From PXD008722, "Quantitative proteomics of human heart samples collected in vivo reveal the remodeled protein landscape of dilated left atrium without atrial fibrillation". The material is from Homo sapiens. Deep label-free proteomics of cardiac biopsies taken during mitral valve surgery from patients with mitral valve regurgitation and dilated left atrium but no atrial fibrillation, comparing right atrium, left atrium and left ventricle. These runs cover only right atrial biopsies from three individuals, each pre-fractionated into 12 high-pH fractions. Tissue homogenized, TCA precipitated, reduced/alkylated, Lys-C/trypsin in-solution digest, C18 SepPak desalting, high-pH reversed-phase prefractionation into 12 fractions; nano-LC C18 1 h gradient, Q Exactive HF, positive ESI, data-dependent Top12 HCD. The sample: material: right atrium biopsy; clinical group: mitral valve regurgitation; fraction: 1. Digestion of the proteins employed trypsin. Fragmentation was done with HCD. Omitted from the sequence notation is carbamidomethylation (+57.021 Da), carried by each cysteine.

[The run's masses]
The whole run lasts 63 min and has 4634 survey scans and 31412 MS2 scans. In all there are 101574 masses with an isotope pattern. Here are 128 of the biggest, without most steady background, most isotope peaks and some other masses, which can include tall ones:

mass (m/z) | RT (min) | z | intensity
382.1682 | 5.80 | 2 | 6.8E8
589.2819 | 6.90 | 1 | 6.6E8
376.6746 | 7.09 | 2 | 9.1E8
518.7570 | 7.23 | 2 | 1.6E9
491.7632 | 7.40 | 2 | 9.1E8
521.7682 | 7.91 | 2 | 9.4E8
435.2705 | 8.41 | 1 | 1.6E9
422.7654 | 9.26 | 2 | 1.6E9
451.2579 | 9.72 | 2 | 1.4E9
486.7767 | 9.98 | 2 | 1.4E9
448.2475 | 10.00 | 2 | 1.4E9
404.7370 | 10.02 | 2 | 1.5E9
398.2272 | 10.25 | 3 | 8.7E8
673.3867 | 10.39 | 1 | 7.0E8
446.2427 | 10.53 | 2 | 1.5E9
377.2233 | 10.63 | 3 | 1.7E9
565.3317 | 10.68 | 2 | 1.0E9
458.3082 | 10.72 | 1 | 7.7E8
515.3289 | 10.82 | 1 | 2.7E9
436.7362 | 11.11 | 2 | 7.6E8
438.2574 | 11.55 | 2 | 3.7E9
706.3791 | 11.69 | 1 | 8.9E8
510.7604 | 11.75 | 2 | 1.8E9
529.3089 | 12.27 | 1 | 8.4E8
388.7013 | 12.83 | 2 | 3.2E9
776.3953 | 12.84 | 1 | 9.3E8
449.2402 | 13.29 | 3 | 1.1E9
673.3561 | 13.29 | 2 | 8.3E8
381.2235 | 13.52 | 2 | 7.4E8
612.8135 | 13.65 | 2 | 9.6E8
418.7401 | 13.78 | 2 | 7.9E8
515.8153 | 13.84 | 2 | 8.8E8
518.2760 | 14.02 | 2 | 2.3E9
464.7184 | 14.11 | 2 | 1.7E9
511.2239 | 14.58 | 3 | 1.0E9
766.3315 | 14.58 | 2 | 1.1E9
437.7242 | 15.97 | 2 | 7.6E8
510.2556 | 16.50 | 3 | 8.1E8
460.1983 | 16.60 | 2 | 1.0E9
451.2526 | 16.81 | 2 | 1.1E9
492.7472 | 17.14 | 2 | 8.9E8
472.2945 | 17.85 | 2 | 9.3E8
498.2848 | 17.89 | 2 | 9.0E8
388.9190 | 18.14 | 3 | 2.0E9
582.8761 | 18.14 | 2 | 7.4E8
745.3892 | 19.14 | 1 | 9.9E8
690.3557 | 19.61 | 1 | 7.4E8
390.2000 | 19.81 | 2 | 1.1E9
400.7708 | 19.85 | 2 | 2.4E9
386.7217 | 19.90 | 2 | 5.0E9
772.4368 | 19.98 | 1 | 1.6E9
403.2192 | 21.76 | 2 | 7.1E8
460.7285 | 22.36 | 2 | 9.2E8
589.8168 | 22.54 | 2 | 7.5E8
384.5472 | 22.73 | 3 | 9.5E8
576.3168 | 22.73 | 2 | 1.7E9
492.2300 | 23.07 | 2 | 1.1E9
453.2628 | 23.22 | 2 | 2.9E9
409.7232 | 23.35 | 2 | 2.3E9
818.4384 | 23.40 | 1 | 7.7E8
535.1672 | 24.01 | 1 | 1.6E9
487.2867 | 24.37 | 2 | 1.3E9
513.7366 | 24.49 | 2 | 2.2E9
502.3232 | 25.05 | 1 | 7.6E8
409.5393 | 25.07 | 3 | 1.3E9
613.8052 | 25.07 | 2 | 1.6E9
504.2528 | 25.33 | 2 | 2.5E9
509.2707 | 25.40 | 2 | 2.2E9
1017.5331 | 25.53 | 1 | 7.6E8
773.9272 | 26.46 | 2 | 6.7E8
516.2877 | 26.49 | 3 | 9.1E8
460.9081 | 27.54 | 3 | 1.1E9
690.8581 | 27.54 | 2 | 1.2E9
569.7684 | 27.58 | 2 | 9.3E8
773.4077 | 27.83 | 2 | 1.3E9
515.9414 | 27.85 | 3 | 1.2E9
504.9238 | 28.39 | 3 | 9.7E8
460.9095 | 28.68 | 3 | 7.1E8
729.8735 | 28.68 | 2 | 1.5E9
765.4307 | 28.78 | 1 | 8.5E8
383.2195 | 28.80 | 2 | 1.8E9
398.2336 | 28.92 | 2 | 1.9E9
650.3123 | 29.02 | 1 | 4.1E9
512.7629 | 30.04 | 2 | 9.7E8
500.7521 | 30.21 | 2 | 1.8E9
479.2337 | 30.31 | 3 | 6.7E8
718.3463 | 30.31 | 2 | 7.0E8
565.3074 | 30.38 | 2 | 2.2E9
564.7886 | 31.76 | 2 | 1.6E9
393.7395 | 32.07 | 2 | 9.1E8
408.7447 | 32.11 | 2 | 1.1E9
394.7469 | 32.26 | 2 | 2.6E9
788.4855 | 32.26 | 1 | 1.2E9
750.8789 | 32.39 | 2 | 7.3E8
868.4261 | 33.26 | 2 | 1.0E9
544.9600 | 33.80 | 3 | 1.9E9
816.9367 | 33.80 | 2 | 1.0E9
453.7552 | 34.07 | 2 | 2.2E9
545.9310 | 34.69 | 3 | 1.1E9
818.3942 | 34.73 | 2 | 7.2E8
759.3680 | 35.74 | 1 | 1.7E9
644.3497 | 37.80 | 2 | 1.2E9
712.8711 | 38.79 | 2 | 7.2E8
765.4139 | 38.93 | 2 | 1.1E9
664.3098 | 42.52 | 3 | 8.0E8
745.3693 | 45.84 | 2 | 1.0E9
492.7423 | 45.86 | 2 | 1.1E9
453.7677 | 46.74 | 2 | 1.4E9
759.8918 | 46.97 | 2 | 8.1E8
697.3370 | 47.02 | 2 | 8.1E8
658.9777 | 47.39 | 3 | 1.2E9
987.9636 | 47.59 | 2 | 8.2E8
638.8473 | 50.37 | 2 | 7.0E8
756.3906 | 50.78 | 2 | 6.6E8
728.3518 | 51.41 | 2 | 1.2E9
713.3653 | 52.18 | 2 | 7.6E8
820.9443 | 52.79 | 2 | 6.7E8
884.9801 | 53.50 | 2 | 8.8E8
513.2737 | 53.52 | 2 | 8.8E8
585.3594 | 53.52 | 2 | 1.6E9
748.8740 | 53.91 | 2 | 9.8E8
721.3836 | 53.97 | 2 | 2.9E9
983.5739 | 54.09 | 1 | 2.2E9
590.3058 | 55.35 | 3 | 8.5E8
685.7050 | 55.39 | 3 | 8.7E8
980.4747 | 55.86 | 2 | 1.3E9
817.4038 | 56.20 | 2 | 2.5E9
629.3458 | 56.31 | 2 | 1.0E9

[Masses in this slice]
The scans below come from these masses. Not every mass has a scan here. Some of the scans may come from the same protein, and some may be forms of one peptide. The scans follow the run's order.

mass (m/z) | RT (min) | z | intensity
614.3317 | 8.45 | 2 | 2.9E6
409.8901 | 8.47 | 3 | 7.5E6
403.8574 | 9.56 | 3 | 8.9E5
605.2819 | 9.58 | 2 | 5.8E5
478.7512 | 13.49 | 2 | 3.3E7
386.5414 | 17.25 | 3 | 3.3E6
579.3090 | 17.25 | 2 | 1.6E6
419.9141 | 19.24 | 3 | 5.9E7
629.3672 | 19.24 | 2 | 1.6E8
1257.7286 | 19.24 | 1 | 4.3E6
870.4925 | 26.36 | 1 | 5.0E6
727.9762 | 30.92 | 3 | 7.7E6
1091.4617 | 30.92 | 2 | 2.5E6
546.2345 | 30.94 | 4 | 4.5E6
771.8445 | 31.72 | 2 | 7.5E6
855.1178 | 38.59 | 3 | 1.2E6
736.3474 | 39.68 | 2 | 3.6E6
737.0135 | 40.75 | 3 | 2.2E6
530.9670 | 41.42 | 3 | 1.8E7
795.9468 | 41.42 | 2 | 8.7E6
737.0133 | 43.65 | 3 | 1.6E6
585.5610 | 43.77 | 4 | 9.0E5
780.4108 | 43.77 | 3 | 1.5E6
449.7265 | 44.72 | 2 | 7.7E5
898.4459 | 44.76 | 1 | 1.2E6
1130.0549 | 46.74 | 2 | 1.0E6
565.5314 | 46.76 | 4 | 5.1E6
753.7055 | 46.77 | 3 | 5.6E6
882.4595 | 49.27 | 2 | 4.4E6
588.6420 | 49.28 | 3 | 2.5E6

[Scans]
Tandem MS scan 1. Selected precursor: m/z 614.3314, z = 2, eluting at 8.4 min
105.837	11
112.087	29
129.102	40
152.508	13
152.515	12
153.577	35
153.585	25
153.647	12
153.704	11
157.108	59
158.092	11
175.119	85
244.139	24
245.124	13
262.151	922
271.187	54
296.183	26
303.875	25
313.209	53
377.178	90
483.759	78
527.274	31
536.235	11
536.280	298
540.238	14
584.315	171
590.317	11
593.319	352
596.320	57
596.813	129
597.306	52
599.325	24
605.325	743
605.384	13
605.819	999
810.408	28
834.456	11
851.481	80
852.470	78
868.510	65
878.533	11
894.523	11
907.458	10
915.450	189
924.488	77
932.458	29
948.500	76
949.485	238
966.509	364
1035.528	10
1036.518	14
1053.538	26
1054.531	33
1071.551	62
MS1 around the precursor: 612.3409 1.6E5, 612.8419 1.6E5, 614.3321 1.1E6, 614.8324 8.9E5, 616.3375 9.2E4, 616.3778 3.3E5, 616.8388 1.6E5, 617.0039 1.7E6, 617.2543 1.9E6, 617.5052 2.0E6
Identified fragments: 175.119 -> y1 +R; 262.151 -> y2 +S; 377.178 -> y3 +D; 915.450 -> y9; 1071.551 -> y10 +R; 536.280 -> y10(2+); 313.209 -> b2 +RR; 851.481 -> b8; 966.509 -> b9 +D; 483.759 -> b9(2+); 1053.538 -> b10 +S; 527.274 -> b10(2+); 157.108 -> y1-H2O; 158.092 -> y1-NH3; 244.139 -> y2-H2O; 245.124 -> y2-NH3; 1054.531 -> y10-NH3; 296.183 -> b2-NH3; 834.456 -> b8-NH3; 948.500 -> b9-H2O; 949.485 -> b9-NH3; 1035.528 -> b10-H2O; 1036.518 -> b10-NH3; 605.325 -> precursor-H2O(2+); 605.819 -> precursor-NH3(2+); 112.087 -> immonium R-NH3
Top hit: RRPGAALEDSR
Certainty: confident, 99%

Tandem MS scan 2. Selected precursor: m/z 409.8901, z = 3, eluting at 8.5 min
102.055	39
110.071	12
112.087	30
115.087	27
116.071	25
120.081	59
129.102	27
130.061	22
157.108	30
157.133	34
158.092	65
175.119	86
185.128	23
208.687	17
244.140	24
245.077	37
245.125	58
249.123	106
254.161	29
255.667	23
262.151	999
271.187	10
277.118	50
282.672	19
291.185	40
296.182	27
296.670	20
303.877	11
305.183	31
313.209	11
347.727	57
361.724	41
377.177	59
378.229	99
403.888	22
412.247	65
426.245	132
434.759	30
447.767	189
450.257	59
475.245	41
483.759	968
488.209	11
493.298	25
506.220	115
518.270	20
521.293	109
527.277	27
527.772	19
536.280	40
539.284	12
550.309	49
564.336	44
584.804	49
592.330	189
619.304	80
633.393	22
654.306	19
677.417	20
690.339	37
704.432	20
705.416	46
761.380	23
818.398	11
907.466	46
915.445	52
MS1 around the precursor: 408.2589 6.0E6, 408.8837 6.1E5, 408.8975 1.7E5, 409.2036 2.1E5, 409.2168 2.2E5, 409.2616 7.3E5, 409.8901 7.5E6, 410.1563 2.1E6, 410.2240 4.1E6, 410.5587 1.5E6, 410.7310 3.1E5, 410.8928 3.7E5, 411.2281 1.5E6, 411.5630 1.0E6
Same neutral mass as scan 1, at another charge and at about the same time. Shared peaks include scan 1's b2, b9(2+), b10(2+), y1, y2, y3, y9 and y10(2+).
Identified fragments: 175.119 -> y1 +R; 262.151 -> y2 +S; 377.177 -> y3 +D; 506.220 -> y4 +E; 619.304 -> y5 +L; 690.339 -> y6 +A; 761.380 -> y7 +A; 818.398 -> y8 +G; 915.445 -> y9 +P; 536.280 -> y10(2+) +R; 313.209 -> b2 +RR; 157.108 -> b2(2+); 305.183 -> b6(2+); 361.724 -> b7(2+) +L; 426.245 -> b8(2+) +E; 483.759 -> b9(2+) +D; 527.277 -> b10(2+) +S; 158.092 -> y1-NH3; 244.140 -> y2-H2O; 245.125 -> y2-NH3; 488.209 -> y4-H2O; 296.182 -> b2-NH3; 450.257 -> b4-NH3; 521.293 -> b5-NH3; 592.330 -> b6-NH3; 296.670 -> b6-NH3(2+); 704.432 -> b7-H2O; 705.416 -> b7-NH3; 475.245 -> b9-NH3(2+); 518.270 -> b10-H2O(2+); 403.888 -> precursor-H2O(3+); 157.133 -> internal AL-CO; 185.128 -> internal AL; 245.077 -> internal ED; 254.161 -> internal RP; 539.284 -> internal PGAALE; 102.055 -> immonium E; 112.087 -> immonium R-NH3
Top hit: RRPGAALEDSR
Certainty: confident, 99%

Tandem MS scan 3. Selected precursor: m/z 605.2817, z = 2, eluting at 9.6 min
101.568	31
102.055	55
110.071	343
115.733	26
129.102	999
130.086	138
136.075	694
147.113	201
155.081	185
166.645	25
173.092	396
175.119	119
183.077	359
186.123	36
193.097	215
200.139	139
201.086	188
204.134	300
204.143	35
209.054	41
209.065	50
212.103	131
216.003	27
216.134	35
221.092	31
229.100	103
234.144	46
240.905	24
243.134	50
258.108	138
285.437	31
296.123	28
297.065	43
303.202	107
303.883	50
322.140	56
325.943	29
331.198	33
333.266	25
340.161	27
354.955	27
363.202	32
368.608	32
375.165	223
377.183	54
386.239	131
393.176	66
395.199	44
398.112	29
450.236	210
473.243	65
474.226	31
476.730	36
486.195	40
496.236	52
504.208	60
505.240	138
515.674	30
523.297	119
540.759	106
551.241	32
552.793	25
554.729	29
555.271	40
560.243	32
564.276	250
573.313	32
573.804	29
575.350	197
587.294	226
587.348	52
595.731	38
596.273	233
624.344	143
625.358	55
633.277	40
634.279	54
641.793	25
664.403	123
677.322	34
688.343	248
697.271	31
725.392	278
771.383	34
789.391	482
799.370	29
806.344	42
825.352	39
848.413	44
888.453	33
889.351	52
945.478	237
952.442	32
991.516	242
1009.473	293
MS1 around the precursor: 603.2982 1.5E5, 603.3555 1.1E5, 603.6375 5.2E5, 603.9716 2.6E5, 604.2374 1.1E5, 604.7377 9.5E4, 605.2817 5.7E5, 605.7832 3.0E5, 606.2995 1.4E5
Identified fragments: 147.113 -> y1 +K; 204.134 -> y2 +G; 303.202 -> y3 +V; 450.236 -> y4 +M(+15.99); 587.294 -> y5 +H; 688.343 -> y6 +T; 789.391 -> y7 +T; 395.199 -> y7(2+); 476.730 -> y8(2+) +Y; 1009.473 -> y9 +G; 505.240 -> y9(2+); 540.759 -> y10(2+) +A; 201.086 -> b2 +EA; 258.108 -> b3 +G; 129.102 -> y1-H2O; 130.086 -> y1-NH3; 186.123 -> y2-H2O; 386.239 -> y4-CH4SO; 523.297 -> y5-CH4SO; 624.344 -> y6-CH4SO; 725.392 -> y7-CH4SO; 771.383 -> y7-H2O; 363.202 -> y7-CH4SO(2+); 888.453 -> y8-CH4SO; 945.478 -> y9-CH4SO; 473.243 -> y9-CH4SO(2+); 496.236 -> y9-H2O(2+); 183.077 -> b2-H2O; 504.208 -> b5-H2O; 889.351 -> b8-H2O; 102.055 -> a1; 173.092 -> a2; 596.273 -> precursor-H2O(2+); 193.097 -> internal GY-CO; 221.092 -> internal GY; 322.140 -> internal GYT; 340.161 -> internal TTH; 393.176 -> internal AGYT; 110.071 -> immonium H; 136.075 -> immonium Y
Top hit: EAGYTTHM(+15.99)VGK
Certainty: confident, 99%

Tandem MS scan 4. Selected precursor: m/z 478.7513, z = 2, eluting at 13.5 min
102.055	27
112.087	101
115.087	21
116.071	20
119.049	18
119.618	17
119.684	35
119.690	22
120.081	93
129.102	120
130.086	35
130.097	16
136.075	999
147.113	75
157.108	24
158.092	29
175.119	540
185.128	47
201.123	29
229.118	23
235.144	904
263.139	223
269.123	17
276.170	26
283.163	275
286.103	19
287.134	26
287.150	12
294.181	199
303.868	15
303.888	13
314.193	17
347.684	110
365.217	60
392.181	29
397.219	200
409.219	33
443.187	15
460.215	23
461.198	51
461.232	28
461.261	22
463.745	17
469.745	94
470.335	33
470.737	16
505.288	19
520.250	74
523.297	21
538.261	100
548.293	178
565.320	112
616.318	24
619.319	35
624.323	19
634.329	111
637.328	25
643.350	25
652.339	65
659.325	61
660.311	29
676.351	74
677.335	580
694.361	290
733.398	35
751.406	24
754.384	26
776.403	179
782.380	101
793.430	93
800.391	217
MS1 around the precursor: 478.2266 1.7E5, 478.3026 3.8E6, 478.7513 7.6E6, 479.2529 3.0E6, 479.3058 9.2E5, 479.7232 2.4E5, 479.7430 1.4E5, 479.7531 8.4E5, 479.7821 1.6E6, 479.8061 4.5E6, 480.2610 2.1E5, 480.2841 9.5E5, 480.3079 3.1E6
Identified fragments: 175.119 -> y1 +R; 565.320 -> y4 +SFR; 283.163 -> y4(2+); 694.361 -> y5 +E; 347.684 -> y5(2+); 793.430 -> y6 +V; 397.219 -> y6(2+); 263.139 -> b2 +YV; 392.181 -> b3 +E; 782.380 -> b6 +SFR; 157.108 -> y1-H2O; 158.092 -> y1-NH3; 314.193 -> y2-NH3; 461.261 -> y3-NH3; 548.293 -> y4-NH3; 676.351 -> y5-H2O; 677.335 -> y5-NH3; 776.403 -> y6-NH3; 461.198 -> b4-H2O; 235.144 -> a2; 754.384 -> a6; 469.745 -> precursor-H2O(2+); 201.123 -> internal VE-CO; 229.118 -> internal VE; 520.250 -> internal ESFR; 102.055 -> immonium E; 112.087 -> immonium R-NH3; 120.081 -> immonium F; 136.075 -> immonium Y
Top hit: YVESFRR
Certainty: likely, 75%
Could also be: other (unlikely, 25%)

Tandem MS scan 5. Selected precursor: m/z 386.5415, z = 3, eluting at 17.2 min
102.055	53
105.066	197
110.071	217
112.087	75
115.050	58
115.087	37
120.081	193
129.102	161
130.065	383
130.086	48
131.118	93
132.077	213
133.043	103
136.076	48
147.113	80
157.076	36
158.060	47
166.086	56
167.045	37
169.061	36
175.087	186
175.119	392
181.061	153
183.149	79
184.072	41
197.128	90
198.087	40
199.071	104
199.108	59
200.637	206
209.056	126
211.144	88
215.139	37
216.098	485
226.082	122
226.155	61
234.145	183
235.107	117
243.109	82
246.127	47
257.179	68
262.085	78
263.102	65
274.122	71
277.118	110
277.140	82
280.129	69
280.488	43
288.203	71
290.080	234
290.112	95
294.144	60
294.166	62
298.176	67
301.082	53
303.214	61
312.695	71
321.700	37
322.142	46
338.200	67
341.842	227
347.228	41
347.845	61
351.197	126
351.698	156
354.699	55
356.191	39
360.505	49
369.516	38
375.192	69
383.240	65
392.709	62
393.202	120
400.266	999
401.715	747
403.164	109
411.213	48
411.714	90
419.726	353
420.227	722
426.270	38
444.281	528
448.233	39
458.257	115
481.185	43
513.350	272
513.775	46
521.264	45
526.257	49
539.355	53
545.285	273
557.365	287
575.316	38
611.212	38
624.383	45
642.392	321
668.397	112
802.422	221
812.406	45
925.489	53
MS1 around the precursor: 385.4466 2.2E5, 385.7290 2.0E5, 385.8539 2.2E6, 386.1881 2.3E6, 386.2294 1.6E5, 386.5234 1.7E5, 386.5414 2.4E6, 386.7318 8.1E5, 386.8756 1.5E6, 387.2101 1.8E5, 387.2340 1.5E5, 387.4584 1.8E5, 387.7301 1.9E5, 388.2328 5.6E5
Identified fragments: 175.119 -> y1 +R; 303.214 -> y2 +K; 400.266 -> y3 +P; 200.637 -> y3(2+); 513.350 -> y4 +I; 257.179 -> y4(2+); 642.392 -> y5 +E; 321.700 -> y5(2+); 802.422 -> y6 +C; 401.715 -> y6(2+); 458.257 -> y7(2+) +L; 243.109 -> b2 +NQ; 356.191 -> b3 +L; 383.240 -> y3-NH3; 624.383 -> y5-H2O; 312.695 -> y5-H2O(2+); 392.709 -> y6-H2O(2+); 393.202 -> y6-NH3(2+); 513.775 -> y8-NH3(2+); 226.082 -> b2-NH3; 403.164 -> internal LCE; 102.055 -> immonium E; 112.087 -> immonium R-NH3; 133.043 -> immonium C(cam)
Top hit: NQLCEIPKR
Certainty: confident, 99%

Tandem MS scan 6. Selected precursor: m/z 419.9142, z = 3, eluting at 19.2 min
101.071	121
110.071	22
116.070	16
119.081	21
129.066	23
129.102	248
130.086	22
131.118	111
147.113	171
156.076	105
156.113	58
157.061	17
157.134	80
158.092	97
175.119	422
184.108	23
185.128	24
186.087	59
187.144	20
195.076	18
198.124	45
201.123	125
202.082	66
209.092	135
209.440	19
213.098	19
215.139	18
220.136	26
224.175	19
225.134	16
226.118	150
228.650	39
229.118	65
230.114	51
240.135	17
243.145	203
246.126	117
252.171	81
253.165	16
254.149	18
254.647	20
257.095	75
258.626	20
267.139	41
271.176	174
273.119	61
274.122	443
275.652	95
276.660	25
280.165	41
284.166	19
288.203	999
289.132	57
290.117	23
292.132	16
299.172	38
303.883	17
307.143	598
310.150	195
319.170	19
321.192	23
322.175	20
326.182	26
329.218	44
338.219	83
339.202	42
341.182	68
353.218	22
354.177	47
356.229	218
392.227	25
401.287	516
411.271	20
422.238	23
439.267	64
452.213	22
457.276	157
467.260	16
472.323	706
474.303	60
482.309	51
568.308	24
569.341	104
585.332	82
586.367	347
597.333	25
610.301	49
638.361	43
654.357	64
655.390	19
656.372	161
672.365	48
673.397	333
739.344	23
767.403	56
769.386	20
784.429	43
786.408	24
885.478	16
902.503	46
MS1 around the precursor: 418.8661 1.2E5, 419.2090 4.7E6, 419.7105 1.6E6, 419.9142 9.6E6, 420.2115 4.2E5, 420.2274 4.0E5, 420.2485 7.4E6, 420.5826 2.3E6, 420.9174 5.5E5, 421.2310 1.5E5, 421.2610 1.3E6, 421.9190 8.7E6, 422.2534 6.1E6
Identified fragments: 175.119 -> y1 +R; 288.203 -> y2 +L; 401.287 -> y3 +I; 472.323 -> y4 +A; 586.367 -> y5 +N; 673.397 -> y6 +S; 902.503 -> y8 +TQ; 243.145 -> b2 +NK; 356.229 -> b3 +I; 457.276 -> b4 +T; 585.332 -> b5 +Q; 672.365 -> b6 +S; 786.408 -> b7 +N; 158.092 -> y1-NH3; 271.176 -> y2-NH3; 569.341 -> y5-NH3; 655.390 -> y6-H2O; 656.372 -> y6-NH3; 784.429 -> y7-NH3; 392.227 -> y7-H2O(2+); 885.478 -> y8-NH3; 225.134 -> b2-H2O; 226.118 -> b2-NH3; 338.219 -> b3-H2O; 339.202 -> b3-NH3; 439.267 -> b4-H2O; 220.136 -> b4-H2O(2+); 568.308 -> b5-NH3; 284.166 -> b5-H2O(2+); 654.357 -> b6-H2O; 769.386 -> b7-NH3; 157.134 -> internal AI-CO; 185.128 -> internal AI; 186.087 -> internal NA; 187.144 -> internal IT-CO; 202.082 -> internal SN; 215.139 -> internal IT; 230.114 -> internal TQ; 273.119 -> internal SNA; 299.172 -> internal NAI; 101.071 -> immonium Q
Top hit: NKITQSNAILR
Certainty: confident, 99%

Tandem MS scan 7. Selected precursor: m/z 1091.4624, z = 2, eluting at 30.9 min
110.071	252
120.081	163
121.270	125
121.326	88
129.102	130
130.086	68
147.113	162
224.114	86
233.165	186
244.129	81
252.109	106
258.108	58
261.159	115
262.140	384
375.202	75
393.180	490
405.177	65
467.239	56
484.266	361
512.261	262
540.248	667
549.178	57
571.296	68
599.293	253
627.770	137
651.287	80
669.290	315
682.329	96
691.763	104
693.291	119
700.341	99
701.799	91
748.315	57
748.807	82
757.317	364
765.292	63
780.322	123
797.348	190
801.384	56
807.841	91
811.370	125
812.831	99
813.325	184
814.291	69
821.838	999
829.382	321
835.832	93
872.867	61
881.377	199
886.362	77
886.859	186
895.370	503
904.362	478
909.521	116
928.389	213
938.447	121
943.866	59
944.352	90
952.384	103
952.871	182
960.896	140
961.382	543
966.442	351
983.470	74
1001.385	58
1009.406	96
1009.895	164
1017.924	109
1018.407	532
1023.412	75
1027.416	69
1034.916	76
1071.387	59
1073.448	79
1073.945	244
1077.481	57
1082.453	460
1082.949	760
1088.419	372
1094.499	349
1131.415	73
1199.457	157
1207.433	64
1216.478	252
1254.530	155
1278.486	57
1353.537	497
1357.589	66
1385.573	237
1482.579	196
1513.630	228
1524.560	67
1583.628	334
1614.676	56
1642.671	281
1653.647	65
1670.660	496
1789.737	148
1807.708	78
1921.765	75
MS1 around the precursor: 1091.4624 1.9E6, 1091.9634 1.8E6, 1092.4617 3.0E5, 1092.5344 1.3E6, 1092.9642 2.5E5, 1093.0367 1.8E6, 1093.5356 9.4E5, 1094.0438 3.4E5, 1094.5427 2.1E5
Identified fragments: 147.113 -> y1 +K; 262.140 -> y2 +D; 393.180 -> y3 +M; 540.248 -> y4 +F; 669.290 -> y5 +E; 797.348 -> y6 +Q; 928.389 -> y7 +M; 1088.419 -> y8 +C; 1216.478 -> y9 +Q; 1353.537 -> y10 +H; 1482.579 -> y11 +E; 1583.628 -> y12 +T; 1670.660 -> y13 +S; 835.832 -> y13(2+); 1807.708 -> y14 +H; 904.362 -> y14(2+); 1921.765 -> y15 +N; 961.382 -> y15(2+); 1017.924 -> y16(2+) +L; 261.159 -> b2 +FL; 375.202 -> b3 +N; 512.261 -> b4 +H; 599.293 -> b5 +S; 700.341 -> b6 +T; 829.382 -> b7 +E; 966.442 -> b8 +H; 1094.499 -> b9 +Q; 1254.530 -> b10 +C; 627.770 -> b10(2+); 1385.573 -> b11 +M; 693.291 -> b11(2+); 1513.630 -> b12 +Q; 757.317 -> b12(2+); 1642.671 -> b13 +E; 821.838 -> b13(2+); 1789.737 -> b14 +F; 895.370 -> b14(2+); 960.896 -> b15(2+) +M; 1018.407 -> b16(2+) +D; 129.102 -> y1-H2O; 130.086 -> y1-NH3; 244.129 -> y2-H2O; 780.322 -> y6-NH3; 1071.387 -> y8-NH3; 1199.457 -> y9-NH3; 952.871 -> y15-NH3(2+); 682.329 -> b6-H2O; 811.370 -> b7-H2O; 1077.481 -> b9-NH3; 748.315 -> b12-H2O(2+); 748.807 -> b12-NH3(2+); 812.831 -> b13-H2O(2+); 813.325 -> b13-NH3(2+); 886.362 -> b14-H2O(2+); 886.859 -> b14-NH3(2+); 952.384 -> b15-NH3(2+); 1009.406 -> b16-H2O(2+); 1009.895 -> b16-NH3(2+); 233.165 -> a2; 484.266 -> a4; 571.296 -> a5; 801.384 -> a7; 938.447 -> a8; 1614.676 -> a13; 1082.453 -> precursor-H2O(2+); 1082.949 -> precursor-NH3(2+); 224.114 -> internal NH-CO; 252.109 -> internal NH; 258.108 -> internal QE; 405.177 -> internal QEF; 549.178 -> internal CMQE; 110.071 -> immonium H; 120.081 -> immonium F
Top hit: FLNHSTEHQCMQEFMDK
Certainty: confident, 99%

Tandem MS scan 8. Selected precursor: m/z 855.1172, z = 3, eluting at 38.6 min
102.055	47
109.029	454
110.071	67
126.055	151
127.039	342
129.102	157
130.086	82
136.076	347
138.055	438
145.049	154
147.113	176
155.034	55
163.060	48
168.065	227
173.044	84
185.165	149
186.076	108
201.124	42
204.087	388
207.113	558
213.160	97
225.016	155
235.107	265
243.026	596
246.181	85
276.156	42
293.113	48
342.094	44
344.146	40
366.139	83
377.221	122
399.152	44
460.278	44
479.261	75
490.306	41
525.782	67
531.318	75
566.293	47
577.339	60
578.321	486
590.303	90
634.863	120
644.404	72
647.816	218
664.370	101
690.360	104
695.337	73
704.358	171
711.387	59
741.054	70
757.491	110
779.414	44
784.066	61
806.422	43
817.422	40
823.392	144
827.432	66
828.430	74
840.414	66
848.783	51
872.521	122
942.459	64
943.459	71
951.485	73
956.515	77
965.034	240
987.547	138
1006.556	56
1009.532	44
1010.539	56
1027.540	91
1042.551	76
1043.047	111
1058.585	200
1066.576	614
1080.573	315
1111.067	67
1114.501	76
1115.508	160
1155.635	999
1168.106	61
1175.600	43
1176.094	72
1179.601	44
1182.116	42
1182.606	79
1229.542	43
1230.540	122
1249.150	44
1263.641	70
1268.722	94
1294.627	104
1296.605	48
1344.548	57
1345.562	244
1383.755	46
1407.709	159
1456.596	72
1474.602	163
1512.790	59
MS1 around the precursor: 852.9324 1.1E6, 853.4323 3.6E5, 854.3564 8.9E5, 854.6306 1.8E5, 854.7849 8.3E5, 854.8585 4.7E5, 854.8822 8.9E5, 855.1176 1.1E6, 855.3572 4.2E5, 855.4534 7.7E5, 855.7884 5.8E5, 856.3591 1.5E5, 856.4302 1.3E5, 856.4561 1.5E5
Identified fragments: 147.113 -> y1 +K; 276.156 -> y2 +E; 644.404 -> y5 +LRV; 757.491 -> y6 +I; 872.521 -> y7 +D; 987.547 -> y8 +D; 1058.585 -> y9 +A; 1155.635 -> y10 +P; 578.321 -> y10(2+); 1268.722 -> y11 +L; 634.863 -> y11(2+); 1383.755 -> y12 +D; 1512.790 -> y13 +E; 1042.551 -> y18(2+); 1111.067 -> y19(2+) +H; 741.054 -> y19(3+); 1175.600 -> y20(2+) +E; 784.066 -> y20(3+); 213.160 -> b2 +LV; 479.261 -> b4 +EH; 566.293 -> b5 +S; 695.337 -> b6 +E; 823.392 -> b7 +Q; 951.485 -> b8 +K; 525.782 -> b9(2+) +V; 1179.601 -> b10 +E; 590.303 -> b10(2+); 1294.627 -> b11 +D; 647.816 -> b11(2+); 1407.709 -> b12 +L; 704.358 -> b12(2+); 129.102 -> y1-H2O; 130.086 -> y1-NH3; 185.165 -> a2; 848.783 -> precursor-H2O(3+); 344.146 -> internal VED; 399.152 -> internal PADD; 102.055 -> immonium E; 110.071 -> immonium H; 1043.047 -> y18(2+)+i; 1176.094 -> y20(2+)+i
Top hit: LVEHSEQKVEDLPADDILRVEK via the M+1 peak
Certainty: confident, 99%

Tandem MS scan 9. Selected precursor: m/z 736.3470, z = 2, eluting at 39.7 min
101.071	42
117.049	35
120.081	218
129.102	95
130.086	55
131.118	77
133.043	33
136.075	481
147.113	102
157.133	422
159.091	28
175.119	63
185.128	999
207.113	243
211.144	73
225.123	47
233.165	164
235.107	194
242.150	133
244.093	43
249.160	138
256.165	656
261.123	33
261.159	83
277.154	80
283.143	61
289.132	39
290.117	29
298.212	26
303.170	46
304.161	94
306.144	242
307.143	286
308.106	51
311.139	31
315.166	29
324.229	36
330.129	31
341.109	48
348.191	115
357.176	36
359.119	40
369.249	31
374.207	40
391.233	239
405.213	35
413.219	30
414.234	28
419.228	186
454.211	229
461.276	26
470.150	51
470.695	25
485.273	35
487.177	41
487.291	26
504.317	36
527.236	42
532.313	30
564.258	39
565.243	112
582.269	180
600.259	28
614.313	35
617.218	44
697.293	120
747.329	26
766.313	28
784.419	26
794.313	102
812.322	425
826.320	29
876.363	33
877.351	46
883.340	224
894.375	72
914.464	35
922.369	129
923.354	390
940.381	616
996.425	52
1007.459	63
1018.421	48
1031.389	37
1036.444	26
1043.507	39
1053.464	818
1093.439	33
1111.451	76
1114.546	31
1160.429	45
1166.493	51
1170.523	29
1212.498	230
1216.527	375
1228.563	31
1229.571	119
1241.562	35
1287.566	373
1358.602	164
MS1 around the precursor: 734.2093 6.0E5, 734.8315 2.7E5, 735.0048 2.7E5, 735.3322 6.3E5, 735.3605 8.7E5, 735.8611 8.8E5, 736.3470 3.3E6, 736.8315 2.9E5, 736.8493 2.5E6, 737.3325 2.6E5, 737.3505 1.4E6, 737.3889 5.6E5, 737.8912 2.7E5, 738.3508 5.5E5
Identified fragments: 147.113 -> y1 +K; 307.143 -> y2 +C; 454.211 -> y3 +F; 582.269 -> y4 +Q; 697.293 -> y5 +D; 812.322 -> y6 +S(+27.99); 940.381 -> y7 +Q; 470.695 -> y7(2+); 1053.464 -> y8 +L; 527.236 -> y8(2+); 1216.527 -> y9 +Y; 1287.566 -> y10 +A; 1358.602 -> y11 +A; 185.128 -> b2 +IA; 256.165 -> b3 +A; 419.228 -> b4 +Y; 532.313 -> b5 +L; 129.102 -> y1-H2O; 130.086 -> y1-NH3; 289.132 -> y2-H2O; 290.117 -> y2-NH3; 564.258 -> y4-H2O; 565.243 -> y4-NH3; 794.313 -> y6-H2O; 922.369 -> y7-H2O; 923.354 -> y7-NH3; 1036.444 -> y8-NH3; 600.259 -> y9-NH3(2+); 157.133 -> a2; 391.233 -> a4; 504.317 -> a5; 207.113 -> internal AY-CO; 235.107 -> internal AY; 242.150 -> internal LQ; 244.093 -> internal QS(+27.99); 249.160 -> internal YL-CO; 277.154 -> internal YL; 306.144 -> internal AAY; 308.106 -> internal FC; 341.109 -> internal QS(+27.99)D-H2O; 348.191 -> internal AYL; 357.176 -> internal LQS(+27.99); 359.119 -> internal QS(+27.99)D; 405.213 -> internal YLQ; 487.177 -> internal QS(+27.99)DQ; 101.071 -> immonium Q; 120.081 -> immonium F; 133.043 -> immonium C(cam); 136.075 -> immonium Y
Top hit: IAAYLQS(+27.99)DQFCK
Certainty: probable, 90%

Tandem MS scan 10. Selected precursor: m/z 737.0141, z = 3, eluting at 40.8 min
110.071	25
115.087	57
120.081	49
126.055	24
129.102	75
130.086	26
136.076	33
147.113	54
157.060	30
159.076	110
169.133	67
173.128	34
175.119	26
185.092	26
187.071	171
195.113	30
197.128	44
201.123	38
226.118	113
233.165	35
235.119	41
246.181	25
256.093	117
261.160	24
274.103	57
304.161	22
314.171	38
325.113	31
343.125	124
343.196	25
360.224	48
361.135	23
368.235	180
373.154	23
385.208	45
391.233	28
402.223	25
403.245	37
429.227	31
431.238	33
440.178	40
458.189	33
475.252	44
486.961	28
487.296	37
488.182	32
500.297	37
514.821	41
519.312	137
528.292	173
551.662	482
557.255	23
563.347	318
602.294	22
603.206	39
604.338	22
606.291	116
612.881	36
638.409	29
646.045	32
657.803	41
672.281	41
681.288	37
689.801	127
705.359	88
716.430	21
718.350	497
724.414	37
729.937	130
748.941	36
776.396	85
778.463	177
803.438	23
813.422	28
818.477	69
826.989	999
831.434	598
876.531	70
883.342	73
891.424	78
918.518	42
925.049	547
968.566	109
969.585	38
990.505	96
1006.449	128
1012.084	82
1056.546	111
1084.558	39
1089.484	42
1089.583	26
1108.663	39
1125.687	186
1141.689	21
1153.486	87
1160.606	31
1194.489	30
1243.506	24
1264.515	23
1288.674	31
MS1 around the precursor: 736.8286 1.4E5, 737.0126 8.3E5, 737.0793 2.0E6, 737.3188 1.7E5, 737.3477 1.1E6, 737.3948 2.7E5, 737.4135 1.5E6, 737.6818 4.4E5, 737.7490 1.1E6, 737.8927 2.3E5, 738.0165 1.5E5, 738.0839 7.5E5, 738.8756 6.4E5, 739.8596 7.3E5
Identified fragments: 147.113 -> y1 +K; 246.181 -> y2 +V; 360.224 -> y3 +N; 475.252 -> y4 +D; 606.291 -> y5 +M; 705.359 -> y6 +V; 776.396 -> y7 +A; 891.424 -> y8 +D; 1006.449 -> y9 +D; 1153.486 -> y10 +M(+15.99); 689.801 -> y12(2+) +PQ; 403.245 -> b3 +VFR; 718.350 -> b6 +AED; 831.434 -> b7 +L; 1056.546 -> b9 +PQ; 602.294 -> b10(2+) +M(+15.99); 129.102 -> y1-H2O; 130.086 -> y1-NH3; 343.196 -> y3-NH3; 1089.484 -> y10-CH4SO; 1264.515 -> y11-NH3; 657.803 -> y12-CH4SO(2+); 681.288 -> y12-NH3(2+); 813.422 -> b7-H2O; 803.438 -> a7; 373.154 -> internal PQM(+15.99); 488.182 -> internal PQM(+15.99)D; 603.206 -> internal PQM(+15.99)DD; 120.081 -> immonium F
Top hit: VFRAEDLPQM(+15.99)DDAVMDNVK
Certainty: confident, 99%
Looks chimeric with: DASSPVPPPHVPPPVPPLRPR [z=3] - 175.119 -> y1; 187.071 -> b2; 274.103 -> b3; 361.135 -> b4; 458.189 -> b5; 557.255 -> b6; 638.409 -> y5; 1125.687 -> y10

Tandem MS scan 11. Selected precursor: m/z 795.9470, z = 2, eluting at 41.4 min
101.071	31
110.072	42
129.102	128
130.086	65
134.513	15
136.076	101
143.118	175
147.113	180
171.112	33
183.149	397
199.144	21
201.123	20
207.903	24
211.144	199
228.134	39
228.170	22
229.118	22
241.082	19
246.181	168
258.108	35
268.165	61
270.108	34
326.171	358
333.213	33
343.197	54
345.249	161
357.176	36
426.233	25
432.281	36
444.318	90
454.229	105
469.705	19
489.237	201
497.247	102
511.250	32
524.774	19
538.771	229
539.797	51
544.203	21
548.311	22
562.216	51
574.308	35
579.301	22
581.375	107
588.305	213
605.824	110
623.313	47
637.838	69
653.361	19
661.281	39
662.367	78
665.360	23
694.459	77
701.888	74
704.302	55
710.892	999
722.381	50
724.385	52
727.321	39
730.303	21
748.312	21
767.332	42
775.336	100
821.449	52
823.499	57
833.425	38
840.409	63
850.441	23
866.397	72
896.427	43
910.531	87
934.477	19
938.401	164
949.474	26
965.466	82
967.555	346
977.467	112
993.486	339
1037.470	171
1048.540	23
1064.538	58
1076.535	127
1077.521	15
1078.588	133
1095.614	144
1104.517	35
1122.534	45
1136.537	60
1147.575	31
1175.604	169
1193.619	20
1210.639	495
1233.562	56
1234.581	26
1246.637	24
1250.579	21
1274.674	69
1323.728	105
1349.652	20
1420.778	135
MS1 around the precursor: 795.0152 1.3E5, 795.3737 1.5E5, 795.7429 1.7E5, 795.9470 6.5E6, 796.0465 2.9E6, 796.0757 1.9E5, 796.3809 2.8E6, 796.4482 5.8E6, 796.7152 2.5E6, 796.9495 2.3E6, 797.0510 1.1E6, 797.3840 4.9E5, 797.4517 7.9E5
Identified fragments: 147.113 -> y1 +K; 246.181 -> y2 +V; 345.249 -> y3 +V; 444.318 -> y4 +V; 581.375 -> y5 +H; 694.459 -> y6 +L; 823.499 -> y7 +E; 910.531 -> y8 +S; 967.555 -> y9 +G; 1095.614 -> y10 +Q; 548.311 -> y10(2+); 1210.639 -> y11 +D; 605.824 -> y11(2+); 1323.728 -> y12 +L; 662.367 -> y12(2+); 1420.778 -> y13 +P; 710.892 -> y13(2+); 171.112 -> b2 +GI; 268.165 -> b3 +P; 1147.575 -> b11; 1246.637 -> b12 +V; 129.102 -> y1-H2O; 130.086 -> y1-NH3; 228.170 -> y2-H2O; 1078.588 -> y10-NH3; 539.797 -> y10-NH3(2+); 1193.619 -> y11-NH3; 653.361 -> y12-H2O(2+); 701.888 -> y13-H2O(2+); 993.486 -> b10-NH3; 143.118 -> a2; 183.149 -> internal IP-CO; 199.144 -> internal VV; 201.123 -> internal LD-CO; 211.144 -> internal IP; 229.118 -> internal LD; 326.171 -> internal PLD; 357.176 -> internal LDQ; 454.229 -> internal PLDQ; 511.250 -> internal PLDQG; 101.071 -> immonium Q; 110.072 -> immonium H
Top hit: GIPLDQGSELHVVVK
Certainty: confident, 99%
Looks chimeric with: KDGSCGVAYVVQEPGDYEVSVK [z=3] - 333.213 -> y3; 432.281 -> y4; 704.302 -> b7; 724.385 -> y6; 775.336 -> b8; 938.401 -> b9; 1037.470 -> b10; 1122.534 -> y10; 1136.537 -> b11; 1250.579 -> y11; 1349.652 -> y12

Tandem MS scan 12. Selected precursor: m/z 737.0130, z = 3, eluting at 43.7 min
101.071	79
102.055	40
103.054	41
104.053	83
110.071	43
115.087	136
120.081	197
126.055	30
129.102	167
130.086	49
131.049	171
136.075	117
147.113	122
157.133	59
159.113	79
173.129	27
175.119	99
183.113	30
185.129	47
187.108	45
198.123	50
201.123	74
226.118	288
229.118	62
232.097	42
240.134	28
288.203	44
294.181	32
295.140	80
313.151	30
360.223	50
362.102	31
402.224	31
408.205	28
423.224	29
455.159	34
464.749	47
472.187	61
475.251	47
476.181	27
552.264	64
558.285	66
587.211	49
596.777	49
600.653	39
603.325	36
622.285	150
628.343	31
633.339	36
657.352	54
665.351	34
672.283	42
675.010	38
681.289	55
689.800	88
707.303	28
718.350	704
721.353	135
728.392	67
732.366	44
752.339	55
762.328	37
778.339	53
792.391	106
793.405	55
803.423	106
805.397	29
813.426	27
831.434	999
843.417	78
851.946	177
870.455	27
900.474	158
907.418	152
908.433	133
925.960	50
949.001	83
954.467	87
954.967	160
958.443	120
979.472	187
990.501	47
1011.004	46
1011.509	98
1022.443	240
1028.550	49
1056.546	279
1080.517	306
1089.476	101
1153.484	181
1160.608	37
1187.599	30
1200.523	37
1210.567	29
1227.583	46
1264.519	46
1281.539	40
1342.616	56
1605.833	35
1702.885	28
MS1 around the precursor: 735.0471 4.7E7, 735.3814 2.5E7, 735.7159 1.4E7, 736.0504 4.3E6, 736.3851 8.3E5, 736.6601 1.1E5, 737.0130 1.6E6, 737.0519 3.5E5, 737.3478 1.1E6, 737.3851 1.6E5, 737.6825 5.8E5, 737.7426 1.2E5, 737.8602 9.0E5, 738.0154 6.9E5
The same precursor as scan 10, but 3 min later. A modification may sit on another residue here, which would move the fragments between the two sites. Recurring here: scan 10's b6, b7, b9, y1, y3, y4, y10 and y12(2+).
Identified fragments: 147.113 -> y1 +K; 360.223 -> y3 +NV; 475.251 -> y4 +D; 622.285 -> y5 +M(+15.99); 721.353 -> y6 +V; 792.391 -> y7 +A; 907.418 -> y8 +D; 1022.443 -> y9 +D; 1153.484 -> y10 +M; 1281.539 -> y11 +Q; 689.800 -> y12(2+) +P; 603.325 -> b5; 718.350 -> b6 +D; 831.434 -> b7 +L; 464.749 -> b8(2+) +P; 1056.546 -> b9 +Q; 129.102 -> y1-H2O; 130.086 -> y1-NH3; 558.285 -> y5-CH4SO; 657.352 -> y6-CH4SO; 728.392 -> y7-CH4SO; 843.417 -> y8-CH4SO; 958.443 -> y9-CH4SO; 1264.519 -> y11-NH3; 681.289 -> y12-NH3(2+); 813.426 -> b7-H2O; 1028.550 -> a9; 198.123 -> internal PQ-CO; 201.123 -> internal DL-CO; 226.118 -> internal PQ; 229.118 -> internal DL; 362.102 -> internal MDD; 472.187 -> internal PQMD; 476.181 -> internal VM(+15.99)DN; 587.211 -> internal PQMDD; 101.071 -> immonium Q; 102.055 -> immonium E; 104.053 -> immonium M; 120.081 -> immonium F
Top hit: VFRAEDLPQMDDAVM(+15.99)DNVK
Certainty: confident, 99%

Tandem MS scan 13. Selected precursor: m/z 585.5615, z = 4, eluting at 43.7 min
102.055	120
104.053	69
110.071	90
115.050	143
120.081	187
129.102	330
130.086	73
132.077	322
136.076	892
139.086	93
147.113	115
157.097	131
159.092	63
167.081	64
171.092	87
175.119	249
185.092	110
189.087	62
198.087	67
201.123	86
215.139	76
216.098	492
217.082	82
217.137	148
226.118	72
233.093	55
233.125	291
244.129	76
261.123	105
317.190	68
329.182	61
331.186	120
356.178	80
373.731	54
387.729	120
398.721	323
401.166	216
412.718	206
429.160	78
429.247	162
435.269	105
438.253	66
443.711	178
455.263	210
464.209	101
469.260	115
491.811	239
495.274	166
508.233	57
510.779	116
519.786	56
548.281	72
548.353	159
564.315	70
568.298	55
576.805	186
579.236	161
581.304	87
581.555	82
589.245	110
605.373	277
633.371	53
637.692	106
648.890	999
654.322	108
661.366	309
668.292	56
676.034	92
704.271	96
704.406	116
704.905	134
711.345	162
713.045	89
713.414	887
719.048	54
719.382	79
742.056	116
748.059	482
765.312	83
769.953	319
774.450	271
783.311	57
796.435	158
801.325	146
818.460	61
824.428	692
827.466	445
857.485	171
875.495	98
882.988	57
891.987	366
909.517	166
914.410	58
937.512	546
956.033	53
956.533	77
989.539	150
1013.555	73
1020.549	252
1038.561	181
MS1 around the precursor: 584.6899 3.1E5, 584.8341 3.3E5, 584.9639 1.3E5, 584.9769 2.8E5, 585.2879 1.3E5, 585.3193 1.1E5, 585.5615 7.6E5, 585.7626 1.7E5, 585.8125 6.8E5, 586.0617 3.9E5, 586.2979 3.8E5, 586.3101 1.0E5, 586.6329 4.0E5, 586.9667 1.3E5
Identified fragments: 175.119 -> y1 +R; 435.269 -> y8(2+); 491.811 -> y9(2+) +L; 548.353 -> y10(2+) +L; 605.373 -> y11(2+) +N; 648.890 -> y12(2+) +S; 713.414 -> y13(2+) +E; 769.953 -> y14(2+) +I; 827.466 -> y15(2+) +D; 891.987 -> y16(2+) +E; 956.033 -> y17(2+) +K; 637.692 -> y17(3+); 1013.555 -> y18(2+) +D; 676.034 -> y18(3+); 719.048 -> y19(3+) +E; 748.059 -> y20(3+) +S; 185.092 -> b2 +PS; 429.160 -> b4 +ED; 801.325 -> b7 +KED; 401.166 -> b7(2+); 914.410 -> b8 +I; 704.406 -> y13-H2O(2+); 704.905 -> y13-NH3(2+); 818.460 -> y15-H2O(2+); 882.988 -> y16-H2O(2+); 167.081 -> b2-H2O; 668.292 -> b6-H2O; 783.311 -> b7-H2O; 157.097 -> a2; 581.304 -> precursor-NH3(4+); 329.182 -> internal TGVA; 102.055 -> immonium E; 581.555 -> precursor-NH3(4+)+i; 719.382 -> y19(3+)+i; 956.533 -> y17(2+)+i
Top hit: PSEDKEDIESNLLRPTGVALR
Certainty: confident, 99%

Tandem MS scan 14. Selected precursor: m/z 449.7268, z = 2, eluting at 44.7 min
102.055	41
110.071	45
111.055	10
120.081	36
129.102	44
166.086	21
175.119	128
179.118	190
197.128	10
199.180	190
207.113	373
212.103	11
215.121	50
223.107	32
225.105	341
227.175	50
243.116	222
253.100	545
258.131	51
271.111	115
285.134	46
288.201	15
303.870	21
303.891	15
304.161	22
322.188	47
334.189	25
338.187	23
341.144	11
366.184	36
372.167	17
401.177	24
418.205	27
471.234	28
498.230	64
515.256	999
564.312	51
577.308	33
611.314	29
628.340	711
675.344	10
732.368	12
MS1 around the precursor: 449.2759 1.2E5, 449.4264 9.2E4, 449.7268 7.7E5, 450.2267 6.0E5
Identified fragments: 175.119 -> y1 +R; 418.205 -> y4 +DGA; 515.256 -> y5 +P; 258.131 -> y5(2+); 628.340 -> y6 +L; 271.111 -> b2 +(+42.01)-MP; 401.177 -> y4-NH3; 498.230 -> y5-NH3; 611.314 -> y6-NH3; 253.100 -> b2-H2O; 366.184 -> b3-H2O; 243.116 -> a2; 341.144 -> internal PDGA
Top hit: (+42.01)-MPLPDGAR
Certainty: probable, 95%

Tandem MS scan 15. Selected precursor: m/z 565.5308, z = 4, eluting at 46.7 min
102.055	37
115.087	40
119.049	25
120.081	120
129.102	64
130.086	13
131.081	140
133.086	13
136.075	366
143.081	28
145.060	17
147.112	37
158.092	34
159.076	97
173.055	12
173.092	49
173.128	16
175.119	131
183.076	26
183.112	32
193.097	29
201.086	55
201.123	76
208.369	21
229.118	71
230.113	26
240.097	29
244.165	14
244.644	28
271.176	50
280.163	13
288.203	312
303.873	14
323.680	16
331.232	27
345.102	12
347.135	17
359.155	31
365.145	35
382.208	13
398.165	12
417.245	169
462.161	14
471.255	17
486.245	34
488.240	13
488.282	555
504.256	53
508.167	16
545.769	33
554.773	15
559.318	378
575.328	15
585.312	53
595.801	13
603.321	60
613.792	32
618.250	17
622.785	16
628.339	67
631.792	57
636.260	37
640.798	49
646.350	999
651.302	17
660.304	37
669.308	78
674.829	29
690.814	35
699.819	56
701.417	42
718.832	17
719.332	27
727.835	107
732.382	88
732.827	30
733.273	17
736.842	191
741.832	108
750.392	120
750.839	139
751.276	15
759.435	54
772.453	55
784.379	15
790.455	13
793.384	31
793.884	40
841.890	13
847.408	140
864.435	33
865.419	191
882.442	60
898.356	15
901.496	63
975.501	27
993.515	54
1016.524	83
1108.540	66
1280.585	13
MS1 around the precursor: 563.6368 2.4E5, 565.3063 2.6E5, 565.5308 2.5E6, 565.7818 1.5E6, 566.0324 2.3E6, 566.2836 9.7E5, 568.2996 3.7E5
Identified fragments: 175.119 -> y1 +R; 288.203 -> y2 +L; 417.245 -> y3 +E; 488.282 -> y4 +A; 244.644 -> y4(2+); 559.318 -> y5 +A; 280.163 -> y5(2+); 646.350 -> y6 +S; 323.680 -> y6(2+); 759.435 -> y7 +I; 201.086 -> b2 +EA; 504.256 -> b4 +FR; 603.321 -> b5 +V; 750.392 -> b6 +F; 865.419 -> b7 +D; 993.515 -> b8 +K; 1108.540 -> b9 +D; 554.773 -> b9(2+); 1280.585 -> b11 +GN(+0.98); 640.798 -> b11(2+); 669.308 -> b12(2+) +G; 750.839 -> b13(2+) +Y; 158.092 -> y1-NH3; 271.176 -> y2-NH3; 471.255 -> y4-NH3; 628.339 -> y6-H2O; 183.076 -> b2-H2O; 486.245 -> b4-H2O; 585.312 -> b5-H2O; 732.382 -> b6-H2O; 847.408 -> b7-H2O; 975.501 -> b8-H2O; 545.769 -> b9-H2O(2+); 631.792 -> b11-H2O(2+); 660.304 -> b12-H2O(2+); 741.832 -> b13-H2O(2+); 841.890 -> b15-H2O(2+); 102.055 -> a1; 173.092 -> a2; 575.328 -> a5; 115.087 -> internal AA-CO; 131.081 -> internal SA-CO; 143.081 -> internal AA; 145.060 -> internal DG-CO; 159.076 -> internal SA; 173.055 -> internal DG; 173.128 -> internal IS-CO; 183.112 -> internal IS-H2O; 201.123 -> internal IS; 230.113 -> internal SAA; 345.102 -> internal DGN(+0.98)G; 359.155 -> internal DKD; 120.081 -> immonium F; 136.075 -> immonium Y
Top hit: EAFRVFDKDGN(+0.98)GYISAAELR
Certainty: probable, 95%

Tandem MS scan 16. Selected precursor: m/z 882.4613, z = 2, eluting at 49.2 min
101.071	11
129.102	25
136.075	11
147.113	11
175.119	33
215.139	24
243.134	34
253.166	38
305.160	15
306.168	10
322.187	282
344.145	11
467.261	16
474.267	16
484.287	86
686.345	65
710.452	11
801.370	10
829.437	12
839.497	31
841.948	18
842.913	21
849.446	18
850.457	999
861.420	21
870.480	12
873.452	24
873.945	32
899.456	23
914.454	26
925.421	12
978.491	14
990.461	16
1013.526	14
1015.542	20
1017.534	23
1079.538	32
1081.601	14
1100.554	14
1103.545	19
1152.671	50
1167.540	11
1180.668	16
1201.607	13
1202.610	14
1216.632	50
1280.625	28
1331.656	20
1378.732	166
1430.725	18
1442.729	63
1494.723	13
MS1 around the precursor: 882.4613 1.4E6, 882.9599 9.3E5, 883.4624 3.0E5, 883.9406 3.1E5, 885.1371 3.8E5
Identified fragments: 175.119 -> y1 +R; 322.187 -> y2 +F; 925.421 -> y7; 1167.540 -> y9 +IE; 1280.625 -> y10 +I; 1494.723 -> y12 +VD; 484.287 -> b4; 710.452 -> b6 +II; 839.497 -> b7 +E; 1081.601 -> b9 +NQ; 1180.668 -> b10 +V; 1442.729 -> b12 +M(+15.99)D; 305.160 -> y2-NH3; 861.420 -> y7-CH4SO; 990.461 -> y8-CH4SO; 1103.545 -> y9-CH4SO; 1216.632 -> y10-CH4SO; 1331.656 -> y11-CH4SO; 1430.725 -> y12-CH4SO; 253.166 -> b2-NH3; 467.261 -> b4-NH3; 1378.732 -> b12-CH4SO; 1152.671 -> a10; 850.457 -> precursor-CH4SO(2+); 873.452 -> precursor-H2O(2+); 873.945 -> precursor-NH3(2+); 101.071 -> immonium Q
Top hit: IRVDIIENQVM(+15.99)DFR
Certainty: confident, 99%

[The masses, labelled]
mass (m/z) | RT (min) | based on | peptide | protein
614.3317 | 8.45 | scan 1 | RRPGAALEDSR | RABEP2
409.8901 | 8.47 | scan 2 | RRPGAALEDSR | RABEP2
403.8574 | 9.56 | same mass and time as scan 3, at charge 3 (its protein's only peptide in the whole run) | EAGYTTHM(+15.99)VGK | ARSB (rests on one peptide)
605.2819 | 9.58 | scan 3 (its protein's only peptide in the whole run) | EAGYTTHM(+15.99)VGK | ARSB (rests on one peptide)
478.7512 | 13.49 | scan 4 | YVESFRR (uncertain) | HNMT, if the peptide is right
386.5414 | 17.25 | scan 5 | NQLCEIPKR | LRRC40
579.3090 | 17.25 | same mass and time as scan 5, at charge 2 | NQLCEIPKR | LRRC40
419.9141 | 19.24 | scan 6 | NKITQSNAILR | GSTM3
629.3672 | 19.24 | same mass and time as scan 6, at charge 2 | NKITQSNAILR | GSTM3
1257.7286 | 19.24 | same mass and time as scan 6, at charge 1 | NKITQSNAILR | GSTM3
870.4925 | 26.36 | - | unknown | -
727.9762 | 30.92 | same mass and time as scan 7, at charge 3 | FLNHSTEHQCMQEFMDK | HNMT
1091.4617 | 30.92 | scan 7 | FLNHSTEHQCMQEFMDK | HNMT
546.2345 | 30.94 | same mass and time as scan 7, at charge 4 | FLNHSTEHQCMQEFMDK | HNMT
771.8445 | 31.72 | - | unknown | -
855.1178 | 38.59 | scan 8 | LVEHSEQKVEDLPADDILRVEK via the M+1 peak | DYSF
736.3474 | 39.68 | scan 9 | IAAYLQS(+27.99)DQFCK | GSTM3
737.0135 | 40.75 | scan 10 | VFRAEDLPQM(+15.99)DDAVMDNVK | DYSF
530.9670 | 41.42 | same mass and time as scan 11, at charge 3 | GIPLDQGSELHVVVK | DYSF
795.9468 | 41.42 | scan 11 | GIPLDQGSELHVVVK | DYSF
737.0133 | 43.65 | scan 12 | VFRAEDLPQMDDAVM(+15.99)DNVK | DYSF
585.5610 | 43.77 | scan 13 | PSEDKEDIESNLLRPTGVALR | DYSF
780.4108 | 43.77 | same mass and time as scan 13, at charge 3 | PSEDKEDIESNLLRPTGVALR | DYSF
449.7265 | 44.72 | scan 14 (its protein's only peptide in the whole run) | (+42.01)-MPLPDGAR | KCNT1 (or a close relative) (rests on one peptide)
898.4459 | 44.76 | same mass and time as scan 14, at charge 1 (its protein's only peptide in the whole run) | (+42.01)-MPLPDGAR | KCNT1 (or a close relative) (rests on one peptide)
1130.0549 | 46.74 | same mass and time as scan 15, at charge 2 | EAFRVFDKDGN(+0.98)GYISAAELR | CALM1
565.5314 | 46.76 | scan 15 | EAFRVFDKDGN(+0.98)GYISAAELR | CALM1
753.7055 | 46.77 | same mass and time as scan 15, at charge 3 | EAFRVFDKDGN(+0.98)GYISAAELR | CALM1
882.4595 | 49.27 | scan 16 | IRVDIIENQVM(+15.99)DFR | GSTM3
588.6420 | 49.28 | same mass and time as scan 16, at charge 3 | IRVDIIENQVM(+15.99)DFR | GSTM3

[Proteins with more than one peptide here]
- Scans 6, 9 and 16: 3 peptides of Glutathione S-transferase Mu 3 (GSTM3, P21266). These scans cover residues 72-82, 99-112 and 198-209 of its 225 residues.
- Scans 8, 10, 11, 12 and 13: 4 peptides of Dysferlin (DYSF, O75923). These scans cover residues 56-70, 357-377, 385-403 and 564-585 of its 2080 residues.